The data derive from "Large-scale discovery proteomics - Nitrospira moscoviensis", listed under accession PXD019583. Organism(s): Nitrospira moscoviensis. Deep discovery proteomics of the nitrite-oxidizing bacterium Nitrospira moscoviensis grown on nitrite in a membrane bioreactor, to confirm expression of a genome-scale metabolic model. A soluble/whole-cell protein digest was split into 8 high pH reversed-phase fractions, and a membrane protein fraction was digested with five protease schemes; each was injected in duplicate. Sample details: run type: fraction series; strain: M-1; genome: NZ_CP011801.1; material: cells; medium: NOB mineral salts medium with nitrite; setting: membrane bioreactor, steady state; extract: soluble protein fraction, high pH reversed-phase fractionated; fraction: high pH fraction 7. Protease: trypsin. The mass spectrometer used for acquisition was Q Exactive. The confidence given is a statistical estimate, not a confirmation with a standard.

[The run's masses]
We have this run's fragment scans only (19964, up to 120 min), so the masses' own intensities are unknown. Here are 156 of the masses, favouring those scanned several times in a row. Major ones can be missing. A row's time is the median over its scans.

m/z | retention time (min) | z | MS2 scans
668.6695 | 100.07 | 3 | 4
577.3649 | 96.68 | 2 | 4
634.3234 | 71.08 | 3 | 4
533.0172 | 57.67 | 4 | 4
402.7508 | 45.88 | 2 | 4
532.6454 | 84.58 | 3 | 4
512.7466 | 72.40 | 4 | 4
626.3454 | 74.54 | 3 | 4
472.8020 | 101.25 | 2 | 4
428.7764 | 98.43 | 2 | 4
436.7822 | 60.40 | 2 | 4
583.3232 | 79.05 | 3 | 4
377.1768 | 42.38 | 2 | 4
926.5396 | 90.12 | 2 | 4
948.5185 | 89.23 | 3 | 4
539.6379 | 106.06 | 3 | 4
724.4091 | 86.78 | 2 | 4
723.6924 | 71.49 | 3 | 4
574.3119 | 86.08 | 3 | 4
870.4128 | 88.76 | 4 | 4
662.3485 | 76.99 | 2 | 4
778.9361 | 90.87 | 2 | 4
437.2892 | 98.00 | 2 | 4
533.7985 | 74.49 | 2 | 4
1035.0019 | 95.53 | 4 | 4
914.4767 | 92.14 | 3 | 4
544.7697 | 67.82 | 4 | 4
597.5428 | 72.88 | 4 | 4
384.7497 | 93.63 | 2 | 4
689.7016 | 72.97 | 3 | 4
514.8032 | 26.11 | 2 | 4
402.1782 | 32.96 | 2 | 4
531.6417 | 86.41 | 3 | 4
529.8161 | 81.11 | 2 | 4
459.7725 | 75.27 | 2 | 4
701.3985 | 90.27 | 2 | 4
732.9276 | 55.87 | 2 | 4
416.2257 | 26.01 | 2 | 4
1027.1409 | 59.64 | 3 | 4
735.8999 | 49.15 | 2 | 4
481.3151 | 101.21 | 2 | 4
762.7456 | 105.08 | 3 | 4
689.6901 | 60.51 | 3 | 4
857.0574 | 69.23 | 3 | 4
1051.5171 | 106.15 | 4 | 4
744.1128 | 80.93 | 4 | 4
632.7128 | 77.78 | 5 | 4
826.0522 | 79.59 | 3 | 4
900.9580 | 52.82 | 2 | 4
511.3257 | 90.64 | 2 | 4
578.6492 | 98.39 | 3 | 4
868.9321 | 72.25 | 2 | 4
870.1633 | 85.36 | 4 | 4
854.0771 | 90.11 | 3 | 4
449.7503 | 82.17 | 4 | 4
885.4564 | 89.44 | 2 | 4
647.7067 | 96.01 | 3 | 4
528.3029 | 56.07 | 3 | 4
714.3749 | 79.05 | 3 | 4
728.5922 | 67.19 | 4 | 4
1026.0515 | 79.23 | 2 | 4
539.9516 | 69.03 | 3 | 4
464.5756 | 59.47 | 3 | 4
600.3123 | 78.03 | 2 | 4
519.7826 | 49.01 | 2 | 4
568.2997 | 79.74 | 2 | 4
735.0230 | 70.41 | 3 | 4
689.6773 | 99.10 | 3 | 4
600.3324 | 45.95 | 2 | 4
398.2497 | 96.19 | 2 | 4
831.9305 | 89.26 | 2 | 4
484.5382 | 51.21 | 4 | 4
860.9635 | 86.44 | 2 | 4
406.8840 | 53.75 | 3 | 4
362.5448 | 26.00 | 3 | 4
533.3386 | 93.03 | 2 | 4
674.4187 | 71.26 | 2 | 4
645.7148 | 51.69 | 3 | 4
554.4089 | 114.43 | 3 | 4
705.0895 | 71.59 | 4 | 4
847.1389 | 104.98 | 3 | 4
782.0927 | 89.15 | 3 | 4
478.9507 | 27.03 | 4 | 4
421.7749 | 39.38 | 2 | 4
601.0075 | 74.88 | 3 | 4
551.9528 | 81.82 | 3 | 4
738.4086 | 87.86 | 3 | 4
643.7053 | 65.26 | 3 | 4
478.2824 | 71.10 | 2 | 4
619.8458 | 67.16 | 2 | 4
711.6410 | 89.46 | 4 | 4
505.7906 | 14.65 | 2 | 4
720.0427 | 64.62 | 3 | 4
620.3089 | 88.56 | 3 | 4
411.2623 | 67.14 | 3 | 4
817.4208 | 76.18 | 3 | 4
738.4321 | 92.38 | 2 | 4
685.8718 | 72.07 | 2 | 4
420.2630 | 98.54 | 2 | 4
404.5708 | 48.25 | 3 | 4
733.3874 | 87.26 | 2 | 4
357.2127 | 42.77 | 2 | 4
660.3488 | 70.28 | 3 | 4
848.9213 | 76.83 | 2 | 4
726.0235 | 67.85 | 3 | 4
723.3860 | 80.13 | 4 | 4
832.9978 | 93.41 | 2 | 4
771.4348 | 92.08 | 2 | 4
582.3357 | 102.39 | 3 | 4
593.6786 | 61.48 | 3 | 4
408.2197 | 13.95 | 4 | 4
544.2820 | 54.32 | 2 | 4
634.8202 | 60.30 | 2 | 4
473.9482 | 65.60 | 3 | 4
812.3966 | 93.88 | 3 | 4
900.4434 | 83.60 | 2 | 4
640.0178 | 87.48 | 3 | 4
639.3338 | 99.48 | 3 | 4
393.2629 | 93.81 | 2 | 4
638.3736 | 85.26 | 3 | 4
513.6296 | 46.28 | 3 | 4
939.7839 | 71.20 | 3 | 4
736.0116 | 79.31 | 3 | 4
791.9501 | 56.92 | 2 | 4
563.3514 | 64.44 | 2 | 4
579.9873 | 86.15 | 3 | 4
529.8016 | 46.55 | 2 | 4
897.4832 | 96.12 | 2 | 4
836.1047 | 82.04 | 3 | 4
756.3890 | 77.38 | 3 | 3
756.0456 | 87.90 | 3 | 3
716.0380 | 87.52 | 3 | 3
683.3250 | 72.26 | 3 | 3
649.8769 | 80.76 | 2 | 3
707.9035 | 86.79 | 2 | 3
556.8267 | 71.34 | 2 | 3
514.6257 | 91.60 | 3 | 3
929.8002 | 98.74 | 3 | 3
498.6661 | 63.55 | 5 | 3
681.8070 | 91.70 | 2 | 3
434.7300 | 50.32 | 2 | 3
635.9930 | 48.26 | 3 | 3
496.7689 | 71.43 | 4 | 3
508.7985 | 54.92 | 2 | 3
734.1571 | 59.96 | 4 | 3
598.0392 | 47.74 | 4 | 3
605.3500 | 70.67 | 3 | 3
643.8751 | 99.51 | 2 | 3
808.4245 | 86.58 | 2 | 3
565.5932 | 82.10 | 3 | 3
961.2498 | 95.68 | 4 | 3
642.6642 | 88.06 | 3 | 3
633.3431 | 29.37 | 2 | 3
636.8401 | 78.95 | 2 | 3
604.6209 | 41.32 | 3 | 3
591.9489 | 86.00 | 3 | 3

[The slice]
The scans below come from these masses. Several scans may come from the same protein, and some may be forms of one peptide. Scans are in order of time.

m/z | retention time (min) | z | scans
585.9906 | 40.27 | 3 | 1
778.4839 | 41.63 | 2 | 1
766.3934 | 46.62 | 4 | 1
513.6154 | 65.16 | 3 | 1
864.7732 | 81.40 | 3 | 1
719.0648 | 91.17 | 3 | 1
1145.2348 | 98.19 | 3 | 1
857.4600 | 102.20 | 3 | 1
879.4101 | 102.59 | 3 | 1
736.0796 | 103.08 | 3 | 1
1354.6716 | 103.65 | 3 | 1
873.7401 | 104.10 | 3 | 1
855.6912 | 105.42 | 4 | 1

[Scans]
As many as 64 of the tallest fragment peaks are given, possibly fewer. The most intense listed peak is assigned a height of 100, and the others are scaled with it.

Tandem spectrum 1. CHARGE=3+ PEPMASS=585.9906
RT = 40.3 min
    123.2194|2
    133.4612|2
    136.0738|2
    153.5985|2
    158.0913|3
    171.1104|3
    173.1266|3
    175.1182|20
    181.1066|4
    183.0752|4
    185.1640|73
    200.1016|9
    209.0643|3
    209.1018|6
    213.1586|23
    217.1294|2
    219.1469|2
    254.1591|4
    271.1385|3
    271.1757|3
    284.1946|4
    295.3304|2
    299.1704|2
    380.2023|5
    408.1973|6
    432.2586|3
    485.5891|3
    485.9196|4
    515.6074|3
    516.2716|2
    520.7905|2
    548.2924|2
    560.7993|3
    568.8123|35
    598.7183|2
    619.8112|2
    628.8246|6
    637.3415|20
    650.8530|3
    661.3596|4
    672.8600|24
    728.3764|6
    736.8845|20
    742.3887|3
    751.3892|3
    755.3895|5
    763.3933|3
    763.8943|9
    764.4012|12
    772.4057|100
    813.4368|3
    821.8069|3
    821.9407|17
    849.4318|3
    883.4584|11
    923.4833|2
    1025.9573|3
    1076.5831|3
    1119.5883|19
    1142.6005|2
Fragment matches: 136.0738 immonium Y, 158.0913 y1-NH3, 171.1104 internal VA, 175.1182 y1, 181.1066 internal AH-CO, 185.1640 a2, 200.1016 internal AQ, 209.1018 internal AH, 213.1586 b2, 254.1591 internal PR, 271.1385 internal AQA, 271.1757 y2-NH3, 284.1946 b3, 299.1704 internal VAQ, 408.1973 internal AQAH, 548.2924 y14+++, 568.8123 y9++, 628.8246 y10-NH3++, 637.3415 y10++, 672.8600 y11++, 728.3764 y12-NH3++, 736.8845 y12++, 763.3933 y13-H2O++, 763.8943 y13-NH3++, 764.4012 y13-NH3++ isotope, 772.4057 y13++, 821.9407 y14++, 883.4584 y7, 1119.5883 y9-NH3
Match: LVAQAHPRPFTYSIR
Match confidence: 99%

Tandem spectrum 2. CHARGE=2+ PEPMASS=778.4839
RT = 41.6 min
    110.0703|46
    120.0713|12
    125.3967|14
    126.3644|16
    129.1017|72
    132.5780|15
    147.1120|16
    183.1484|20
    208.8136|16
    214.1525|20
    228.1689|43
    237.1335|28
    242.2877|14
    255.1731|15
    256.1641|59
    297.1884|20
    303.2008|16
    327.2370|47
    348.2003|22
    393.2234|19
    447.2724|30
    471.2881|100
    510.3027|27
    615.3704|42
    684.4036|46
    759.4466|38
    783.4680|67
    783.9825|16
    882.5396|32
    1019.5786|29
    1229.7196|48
Fragment matches: 110.0703 immonium H, 129.1017 y1-H2O, 147.1120 y1, 228.1689 b2, 237.1335 internal HV, 256.1641 internal VVG, 303.2008 y3, 327.2370 b3, 348.2003 internal PIH, 393.2234 internal HVVG, 447.2724 internal VPIH, 471.2881 y5, 510.3027 y11++, 615.3704 y13++, 684.4036 y8, 783.4680 y9, 882.5396 y10, 1019.5786 y11, 1229.7196 y13
Match: VKVPIHVVGGVPAGVK
Match confidence: 99%

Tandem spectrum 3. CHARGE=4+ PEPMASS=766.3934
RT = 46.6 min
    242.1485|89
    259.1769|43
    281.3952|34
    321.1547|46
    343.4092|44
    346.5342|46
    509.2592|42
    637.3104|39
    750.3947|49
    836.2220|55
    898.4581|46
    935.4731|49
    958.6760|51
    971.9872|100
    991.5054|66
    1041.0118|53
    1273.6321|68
Fragment matches: 242.1485 b3, 509.2592 y5, 637.3104 y6, 750.3947 b8-H2O, 971.9872 y19++, 991.5054 y10, 1273.6321 y13
Match: AGIQPGMLTLHPQGIHHGPQPSAVQSSTSK isolated at M+1
Match confidence: 60%

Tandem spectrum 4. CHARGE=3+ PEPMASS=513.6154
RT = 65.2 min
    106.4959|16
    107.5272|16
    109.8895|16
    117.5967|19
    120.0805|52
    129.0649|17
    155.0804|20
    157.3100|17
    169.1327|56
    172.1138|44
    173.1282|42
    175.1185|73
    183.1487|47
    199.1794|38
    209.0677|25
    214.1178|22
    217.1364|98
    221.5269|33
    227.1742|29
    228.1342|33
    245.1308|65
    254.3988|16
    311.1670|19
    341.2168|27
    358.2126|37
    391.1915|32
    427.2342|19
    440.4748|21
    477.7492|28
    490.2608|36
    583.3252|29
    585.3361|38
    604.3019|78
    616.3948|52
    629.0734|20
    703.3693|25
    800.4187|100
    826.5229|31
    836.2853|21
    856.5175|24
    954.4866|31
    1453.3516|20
Fragment matches: 155.0804 internal PG, 175.1185 y1, 199.1794 internal IL-CO, 214.1178 internal VN, 217.1364 a2, 227.1742 internal IL, 228.1342 internal LN, 245.1308 b2, 311.1670 internal PVN, 341.2168 internal LLN, 358.2126 b3, 391.1915 y3, 477.7492 y9++, 490.2608 y4, 585.3361 b5, 604.3019 y5, 703.3693 y6, 800.4187 y7, 954.4866 y9
Match: MILLNPGPVNVSER
Match confidence: 99%

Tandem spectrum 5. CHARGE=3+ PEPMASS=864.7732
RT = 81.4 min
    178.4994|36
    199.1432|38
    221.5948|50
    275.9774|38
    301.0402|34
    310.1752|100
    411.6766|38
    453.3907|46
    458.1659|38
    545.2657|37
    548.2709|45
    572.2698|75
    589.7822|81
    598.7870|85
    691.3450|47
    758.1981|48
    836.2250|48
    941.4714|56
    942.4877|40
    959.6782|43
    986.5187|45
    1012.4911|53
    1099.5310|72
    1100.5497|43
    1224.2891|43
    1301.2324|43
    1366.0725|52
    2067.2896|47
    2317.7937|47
Fragment matches: 199.1432 b2, 310.1752 y2, 572.2698 y4, 941.4714 y8, 1099.5310 y10
Match: VVPGLTNAHFQETVSAGALQFDYK
Match confidence: 90%

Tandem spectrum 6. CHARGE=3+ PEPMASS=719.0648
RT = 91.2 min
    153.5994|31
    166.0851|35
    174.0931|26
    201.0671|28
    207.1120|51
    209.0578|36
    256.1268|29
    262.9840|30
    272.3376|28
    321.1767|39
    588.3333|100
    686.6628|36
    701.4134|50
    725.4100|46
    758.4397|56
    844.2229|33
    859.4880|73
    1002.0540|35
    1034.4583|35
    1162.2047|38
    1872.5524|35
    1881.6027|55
Fragment matches: 256.1268 internal PGT, 321.1767 y3, 588.3333 y6, 701.4134 y7, 725.4100 b7, 758.4397 y8, 859.4880 y9
Match: VAQELLAPGTMAITGLGPLSSK isolated at M+1
Match confidence: 90%

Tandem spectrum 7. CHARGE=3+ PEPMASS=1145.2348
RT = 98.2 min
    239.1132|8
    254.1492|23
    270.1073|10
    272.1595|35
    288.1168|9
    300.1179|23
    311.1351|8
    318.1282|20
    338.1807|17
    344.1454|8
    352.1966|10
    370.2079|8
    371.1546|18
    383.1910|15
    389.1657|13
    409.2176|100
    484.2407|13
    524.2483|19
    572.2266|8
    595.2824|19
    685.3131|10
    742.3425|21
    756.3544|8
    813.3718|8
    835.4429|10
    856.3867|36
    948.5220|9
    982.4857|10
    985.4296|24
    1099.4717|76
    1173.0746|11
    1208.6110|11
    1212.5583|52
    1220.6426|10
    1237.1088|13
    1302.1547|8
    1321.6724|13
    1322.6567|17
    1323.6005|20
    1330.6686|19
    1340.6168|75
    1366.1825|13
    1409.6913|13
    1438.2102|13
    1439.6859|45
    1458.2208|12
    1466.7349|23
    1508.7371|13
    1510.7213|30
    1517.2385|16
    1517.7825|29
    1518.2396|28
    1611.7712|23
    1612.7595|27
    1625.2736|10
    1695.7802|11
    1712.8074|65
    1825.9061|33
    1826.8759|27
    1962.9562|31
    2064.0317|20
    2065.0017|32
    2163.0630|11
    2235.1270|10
Fragment matches: 239.1132 internal TH, 254.1492 b3-H2O, 270.1073 internal ASE-H2O, 272.1595 b3, 288.1168 internal ASE, 300.1179 internal SET-H2O, 318.1282 internal SET, 338.1807 y2, 352.1966 internal THL, 370.2079 internal LQQ, 383.1910 b4-H2O, 389.1657 internal ASET, 409.2176 y3, 484.2407 b5-H2O, 524.2483 y4, 595.2824 y5, 685.3131 b8-H2O, 742.3425 y6, 756.3544 b9-H2O, 813.3718 b10-H2O, 856.3867 y7, 985.4296 y8, 1099.4717 y9, 1173.0746 y21-NH3++, 1212.5583 y10, 1237.1088 y22-NH3++, 1302.1547 y23++, 1321.6724 y24-H2O++, 1323.6005 y11-NH3, 1330.6686 y24++, 1340.6168 y11, 1366.1825 y25++, 1409.6913 y26++, 1438.2102 y27++, 1439.6859 y12, 1458.2208 y28-NH3++, 1466.7349 y28++, 1508.7371 y29-NH3++, 1510.7213 y13, 1517.2385 y29++, 1611.7712 y14, 1625.2736 y31++, 1695.7802 y15-NH3, 1712.8074 y15, 1825.9061 y16, 1962.9562 y17, 2064.0317 y18, 2163.0630 y19
Match: IASETGGSAGLQQAVTHLTTAVQLNENFADAYR
Match confidence: 99%

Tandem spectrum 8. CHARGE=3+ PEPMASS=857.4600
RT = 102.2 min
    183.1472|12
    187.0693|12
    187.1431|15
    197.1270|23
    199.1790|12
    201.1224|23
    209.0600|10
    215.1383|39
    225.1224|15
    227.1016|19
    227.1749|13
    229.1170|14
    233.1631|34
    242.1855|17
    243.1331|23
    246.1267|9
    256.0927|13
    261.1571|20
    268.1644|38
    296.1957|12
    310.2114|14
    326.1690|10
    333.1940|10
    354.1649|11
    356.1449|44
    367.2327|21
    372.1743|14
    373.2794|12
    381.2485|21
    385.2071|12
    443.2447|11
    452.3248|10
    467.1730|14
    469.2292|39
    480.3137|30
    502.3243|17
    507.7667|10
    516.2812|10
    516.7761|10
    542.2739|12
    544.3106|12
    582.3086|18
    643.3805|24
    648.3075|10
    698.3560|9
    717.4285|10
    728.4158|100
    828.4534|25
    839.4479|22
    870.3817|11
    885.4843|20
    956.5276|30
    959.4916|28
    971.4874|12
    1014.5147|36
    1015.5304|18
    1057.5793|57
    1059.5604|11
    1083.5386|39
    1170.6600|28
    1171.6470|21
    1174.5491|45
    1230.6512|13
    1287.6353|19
Fragment matches: 187.0693 internal GE, 187.1431 y3++, 197.1270 b2, 199.1790 internal LL-CO, 201.1224 internal TV, 215.1383 internal LT, 225.1224 internal EL-H2O, 227.1016 internal EP, 227.1749 internal LL, 229.1170 internal VE, 242.1855 y2-H2O, 243.1331 internal EL, 268.1644 b3, 326.1690 internal VEP, 354.1649 internal EEL-H2O, 356.1449 internal EPE, 367.2327 b4, 372.1743 internal EEL, 373.2794 y3, 381.2485 internal PAVL, 443.2447 internal LTVE, 452.3248 a5, 469.2292 internal PEEL, 480.3137 b5, 502.3243 y4, 544.3106 internal PAVLY, 582.3086 internal PEELI, 643.3805 b6, 728.4158 y6, 828.4534 b8, 839.4479 y7-H2O, 885.4843 b9, 956.5276 y8, 1014.5147 b10, 1057.5793 y9, 1170.6600 y10, 1174.5491 b11, 1287.6353 b12
Match: VPAVLYGQGEC[+57.0215]LLLTVEPEELIK
Match confidence: 95%

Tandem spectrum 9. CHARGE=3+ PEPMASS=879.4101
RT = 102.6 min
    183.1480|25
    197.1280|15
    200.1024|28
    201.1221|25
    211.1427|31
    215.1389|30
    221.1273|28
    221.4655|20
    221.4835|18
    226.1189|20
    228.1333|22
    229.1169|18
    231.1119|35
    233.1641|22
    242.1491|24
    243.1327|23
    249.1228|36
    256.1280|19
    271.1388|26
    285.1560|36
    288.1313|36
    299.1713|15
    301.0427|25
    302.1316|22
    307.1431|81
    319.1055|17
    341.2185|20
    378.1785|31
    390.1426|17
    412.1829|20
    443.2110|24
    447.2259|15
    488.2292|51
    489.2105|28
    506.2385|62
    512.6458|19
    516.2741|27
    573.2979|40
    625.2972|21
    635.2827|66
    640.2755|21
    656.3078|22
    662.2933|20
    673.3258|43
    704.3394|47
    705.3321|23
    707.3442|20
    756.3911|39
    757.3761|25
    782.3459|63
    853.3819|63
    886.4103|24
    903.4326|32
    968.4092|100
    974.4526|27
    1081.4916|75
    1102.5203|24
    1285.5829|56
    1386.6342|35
Fragment matches: 197.1280 internal LT-H2O, 200.1024 internal AQ, 201.1221 internal LD-CO, 215.1389 internal LT, 221.1273 internal FT-CO, 229.1169 internal LD, 231.1119 internal FT-H2O, 242.1491 internal GAL, 249.1228 internal FT, 285.1560 b3, 302.1316 internal TEA, 307.1431 y2, 319.1055 internal NM[+15.9949]G, 378.1785 y3, 390.1426 internal ANM[+15.9949]G, 488.2292 y4-H2O, 489.2105 b5, 506.2385 y4, 635.2827 y5, 656.3078 b7-NH3, 673.3258 b7, 782.3459 y6, 853.3819 y7, 886.4103 b9-NH3, 903.4326 b9, 968.4092 y8, 974.4526 b10, 1081.4916 y9, 1102.5203 b11, 1285.5829 y11, 1386.6342 y12
Match: VANM[+15.9949]GALTEAQFTGFLDAFEQAC[+57.0215]K isolated at M+1
Match confidence: 99%

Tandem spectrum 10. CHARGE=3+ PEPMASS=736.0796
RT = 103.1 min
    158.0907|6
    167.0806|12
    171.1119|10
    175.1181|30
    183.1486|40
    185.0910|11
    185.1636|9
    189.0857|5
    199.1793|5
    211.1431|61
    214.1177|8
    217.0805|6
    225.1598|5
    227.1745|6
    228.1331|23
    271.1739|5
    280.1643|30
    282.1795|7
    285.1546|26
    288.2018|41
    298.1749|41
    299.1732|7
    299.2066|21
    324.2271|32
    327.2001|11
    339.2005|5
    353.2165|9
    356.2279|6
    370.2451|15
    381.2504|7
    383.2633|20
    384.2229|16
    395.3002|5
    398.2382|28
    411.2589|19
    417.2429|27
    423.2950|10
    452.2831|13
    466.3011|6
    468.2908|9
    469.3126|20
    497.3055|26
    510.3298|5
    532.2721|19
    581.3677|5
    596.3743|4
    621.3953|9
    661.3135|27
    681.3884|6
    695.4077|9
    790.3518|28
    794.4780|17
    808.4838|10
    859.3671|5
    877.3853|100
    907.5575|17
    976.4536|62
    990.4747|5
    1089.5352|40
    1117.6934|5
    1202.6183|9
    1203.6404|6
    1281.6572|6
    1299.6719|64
Fragment matches: 158.0907 y1-NH3, 167.0806 internal PS-H2O, 171.1119 b2, 175.1181 y1, 183.1486 internal IP-CO, 185.0910 internal PS, 189.0857 internal SE-CO, 199.1793 internal LI-CO, 211.1431 internal IP, 214.1177 internal GGV, 217.0805 internal SE, 227.1745 internal LI, 228.1331 b3, 271.1739 y2-NH3, 280.1643 internal PSL-H2O, 285.1546 internal GGVA, 288.2018 y2, 298.1749 internal PSL, 299.2066 a4, 324.2271 internal LIP, 327.2001 b4, 370.2451 a5, 398.2382 b5, 411.2589 internal PSLI, 417.2429 y3, 423.2950 internal PLLV, 469.3126 a6, 497.3055 b6, 510.3298 internal PLLVS, 532.2721 y4, 621.3953 internal PSLIPL, 661.3135 y5, 681.3884 b8, 790.3518 y6, 794.4780 b9, 859.3671 y7-H2O, 877.3853 y7, 907.5575 b10, 976.4536 y8, 1089.5352 y9, 1117.6934 b12, 1202.6183 y10, 1281.6572 y11-H2O, 1299.6719 y11
Match: LGGVAVPSLIPLLVSEEDEIR
Match confidence: 99%

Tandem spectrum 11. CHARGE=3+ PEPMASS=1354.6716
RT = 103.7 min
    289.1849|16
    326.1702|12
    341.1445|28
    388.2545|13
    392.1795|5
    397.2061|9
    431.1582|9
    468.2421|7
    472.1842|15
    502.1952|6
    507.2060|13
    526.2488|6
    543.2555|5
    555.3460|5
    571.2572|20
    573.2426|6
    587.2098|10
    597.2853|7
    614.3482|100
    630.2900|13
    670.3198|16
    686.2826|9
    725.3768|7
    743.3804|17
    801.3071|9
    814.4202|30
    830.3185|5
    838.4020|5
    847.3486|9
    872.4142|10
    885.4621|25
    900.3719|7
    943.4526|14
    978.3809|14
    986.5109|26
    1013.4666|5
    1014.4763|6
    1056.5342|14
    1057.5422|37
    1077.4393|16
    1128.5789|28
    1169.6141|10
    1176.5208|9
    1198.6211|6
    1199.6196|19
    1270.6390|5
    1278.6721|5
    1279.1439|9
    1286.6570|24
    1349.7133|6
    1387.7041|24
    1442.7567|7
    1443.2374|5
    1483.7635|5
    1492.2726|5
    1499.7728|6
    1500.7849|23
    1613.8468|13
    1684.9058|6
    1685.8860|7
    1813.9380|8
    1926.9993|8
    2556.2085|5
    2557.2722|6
Fragment matches: 289.1849 y3, 326.1702 internal PEV, 341.1445 internal PDQ, 388.2545 y4, 392.1795 b3, 397.2061 internal PEVA, 431.1582 internal PMSD, 468.2421 internal PEVAA, 472.1842 internal PDQM, 502.1952 internal PMSDA, 507.2060 b4, 614.3482 y6, 630.2900 internal PMSDAK, 670.3198 internal PDQMVV, 725.3768 y7-H2O, 743.3804 y7, 814.4202 y8, 830.3185 b7-NH3, 847.3486 b7, 885.4621 y9, 978.3809 b8, 986.5109 y10, 1057.5422 y11, 1077.4393 b9, 1128.5789 y12, 1176.5208 b10, 1199.6196 y13, 1278.6721 y26++, 1286.6570 y14, 1349.7133 y28++, 1387.7041 y15, 1442.7567 y30++, 1483.7635 y16-NH3, 1492.2726 y31++, 1500.7849 y16, 1613.8468 y17, 1684.9058 y18, 1813.9380 y19, 1926.9993 y20
Match: YLDDPDQMVVSVAAPMSDAKLEALLTSAAATAAEPEVAAK isolated at M+2
Match confidence: 99%

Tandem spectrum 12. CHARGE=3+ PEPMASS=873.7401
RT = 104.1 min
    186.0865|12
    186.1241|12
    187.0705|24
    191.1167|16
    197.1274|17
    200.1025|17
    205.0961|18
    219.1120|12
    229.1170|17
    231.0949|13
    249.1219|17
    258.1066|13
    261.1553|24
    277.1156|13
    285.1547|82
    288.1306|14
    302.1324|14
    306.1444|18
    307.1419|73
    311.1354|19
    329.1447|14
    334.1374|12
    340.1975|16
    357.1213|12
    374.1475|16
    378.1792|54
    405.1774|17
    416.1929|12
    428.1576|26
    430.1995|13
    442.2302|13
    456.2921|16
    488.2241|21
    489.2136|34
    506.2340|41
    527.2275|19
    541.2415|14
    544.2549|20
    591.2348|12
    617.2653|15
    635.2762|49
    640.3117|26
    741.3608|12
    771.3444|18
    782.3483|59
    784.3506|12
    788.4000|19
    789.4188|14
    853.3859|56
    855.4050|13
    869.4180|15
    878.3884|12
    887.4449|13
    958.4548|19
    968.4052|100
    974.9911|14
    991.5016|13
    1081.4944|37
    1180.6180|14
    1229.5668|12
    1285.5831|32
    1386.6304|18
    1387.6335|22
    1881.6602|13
Fragment matches: 186.0865 internal AN, 187.0705 internal DA, 191.1167 internal AF-CO, 200.1025 internal AQ, 205.0961 internal GF, 219.1120 internal AF, 229.1170 internal LD, 231.0949 internal TE, 249.1219 internal FT, 258.1066 internal EQ, 277.1156 internal FE, 285.1547 b3, 288.1306 internal FTG-H2O, 302.1324 internal TEA, 306.1444 internal FTG, 307.1419 y2, 311.1354 internal EAQ-H2O, 329.1447 internal EAQ, 334.1374 internal DAF, 374.1475 internal ANMG, 378.1792 y3, 405.1774 internal FEQ, 416.1929 b4, 488.2241 y4-H2O, 489.2136 y4-NH3, 506.2340 y4, 527.2275 b6-NH3, 544.2549 b6, 617.2653 y5-H2O, 635.2762 y5, 640.3117 b7-NH3, 741.3608 b8-NH3, 782.3483 y6, 853.3859 y7, 869.4180 b9-H2O, 958.4548 b10, 968.4052 y8, 1081.4944 y9, 1285.5831 y11, 1386.6304 y12, 1387.6335 y12 isotope
Match: VANMGALTEAQFTGFLDAFEQAC[+57.0215]K
Match confidence: 99%

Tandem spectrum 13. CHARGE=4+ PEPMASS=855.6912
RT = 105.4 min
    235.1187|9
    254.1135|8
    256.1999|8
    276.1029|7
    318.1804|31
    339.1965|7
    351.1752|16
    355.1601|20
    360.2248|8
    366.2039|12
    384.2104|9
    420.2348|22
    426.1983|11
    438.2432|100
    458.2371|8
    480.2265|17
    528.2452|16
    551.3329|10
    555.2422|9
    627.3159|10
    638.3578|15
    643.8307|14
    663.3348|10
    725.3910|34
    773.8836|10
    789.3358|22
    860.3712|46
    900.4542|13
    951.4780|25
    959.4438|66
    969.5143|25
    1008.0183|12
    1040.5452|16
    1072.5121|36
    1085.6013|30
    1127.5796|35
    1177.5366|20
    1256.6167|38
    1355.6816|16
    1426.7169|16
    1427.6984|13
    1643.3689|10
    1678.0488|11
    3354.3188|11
Fragment matches: 318.1804 b3, 420.2348 y4-H2O, 438.2432 y4, 551.3329 y5, 638.3578 y6, 725.3910 y7, 900.4542 y19++, 969.5143 y9, 1040.5452 y10, 1127.5796 y11, 1256.6167 y12, 1355.6816 y13, 1426.7169 y14
Match: AFVP[+15.9949]GAEAEYAAVLITGSGTAAVESALMSSIPHGK isolated at M+1
Match confidence: 90%

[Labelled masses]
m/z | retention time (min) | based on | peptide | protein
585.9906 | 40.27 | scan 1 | LVAQAHPRPFTYSIR | Peptidase M48 domain-containing protein (A0A0K2G986)
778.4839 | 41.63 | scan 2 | VKVPIHVVGGVPAGVK | rplY
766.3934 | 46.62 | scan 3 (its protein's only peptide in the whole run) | AGIQPGMLTLHPQGIHHGPQPSAVQSSTSK isolated at M+1 (uncertain) | Putative dioxygenase (A0A0K2G6F0), if the peptide is right (rests on one peptide)
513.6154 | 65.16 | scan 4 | MILLNPGPVNVSER | phnW
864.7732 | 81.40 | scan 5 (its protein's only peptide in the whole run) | VVPGLTNAHFQETVSAGALQFDYK | Putative DNA mismatch repair protein, MutS family (A0A0K2G9H6) (rests on one peptide)
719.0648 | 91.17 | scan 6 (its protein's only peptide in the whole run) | VAQELLAPGTMAITGLGPLSSK isolated at M+1 | ymxG (rests on one peptide)
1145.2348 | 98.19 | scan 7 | IASETGGSAGLQQAVTHLTTAVQLNENFADAYR | Peptidase M48 domain-containing protein (A0A0K2G986)
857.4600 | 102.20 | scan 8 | VPAVLYGQGEC[+57.0215]LLLTVEPEELIK | rplY
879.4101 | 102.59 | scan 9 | VANM[+15.9949]GALTEAQFTGFLDAFEQAC[+57.0215]K isolated at M+1 | phnW
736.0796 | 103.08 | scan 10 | LGGVAVPSLIPLLVSEEDEIR | HEAT repeat domain-containing protein (A0A0K2GJ17)
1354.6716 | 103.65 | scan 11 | YLDDPDQMVVSVAAPMSDAKLEALLTSAAATAAEPEVAAK isolated at M+2 | rplY
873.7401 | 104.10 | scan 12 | VANMGALTEAQFTGFLDAFEQAC[+57.0215]K | phnW
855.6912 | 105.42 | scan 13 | AFVP[+15.9949]GAEAEYAAVLITGSGTAAVESALMSSIPHGK isolated at M+1 | phnW

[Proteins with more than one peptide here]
- Scans 1 and 7: 2 peptides of Peptidase M48 domain-containing protein (NITMOv2_1069, A0A0K2G986). These scans cover residues 95-109 and 343-375 of its 420 residues.
- Scans 2, 8 and 11: 3 peptides of Large ribosomal subunit protein bL25 (rplY, A0A0K2G7Z5). These scans cover residues 27-49, 106-121 and 172-211 of its 260 residues.
- Scans 4, 9, 12 and 13: 3 peptides of 2-aminoethylphosphonate--pyruvate transaminase (phnW, A0A0K2G858). These scans cover residues 1-14, 45-79 and 335-358 of its 360 residues.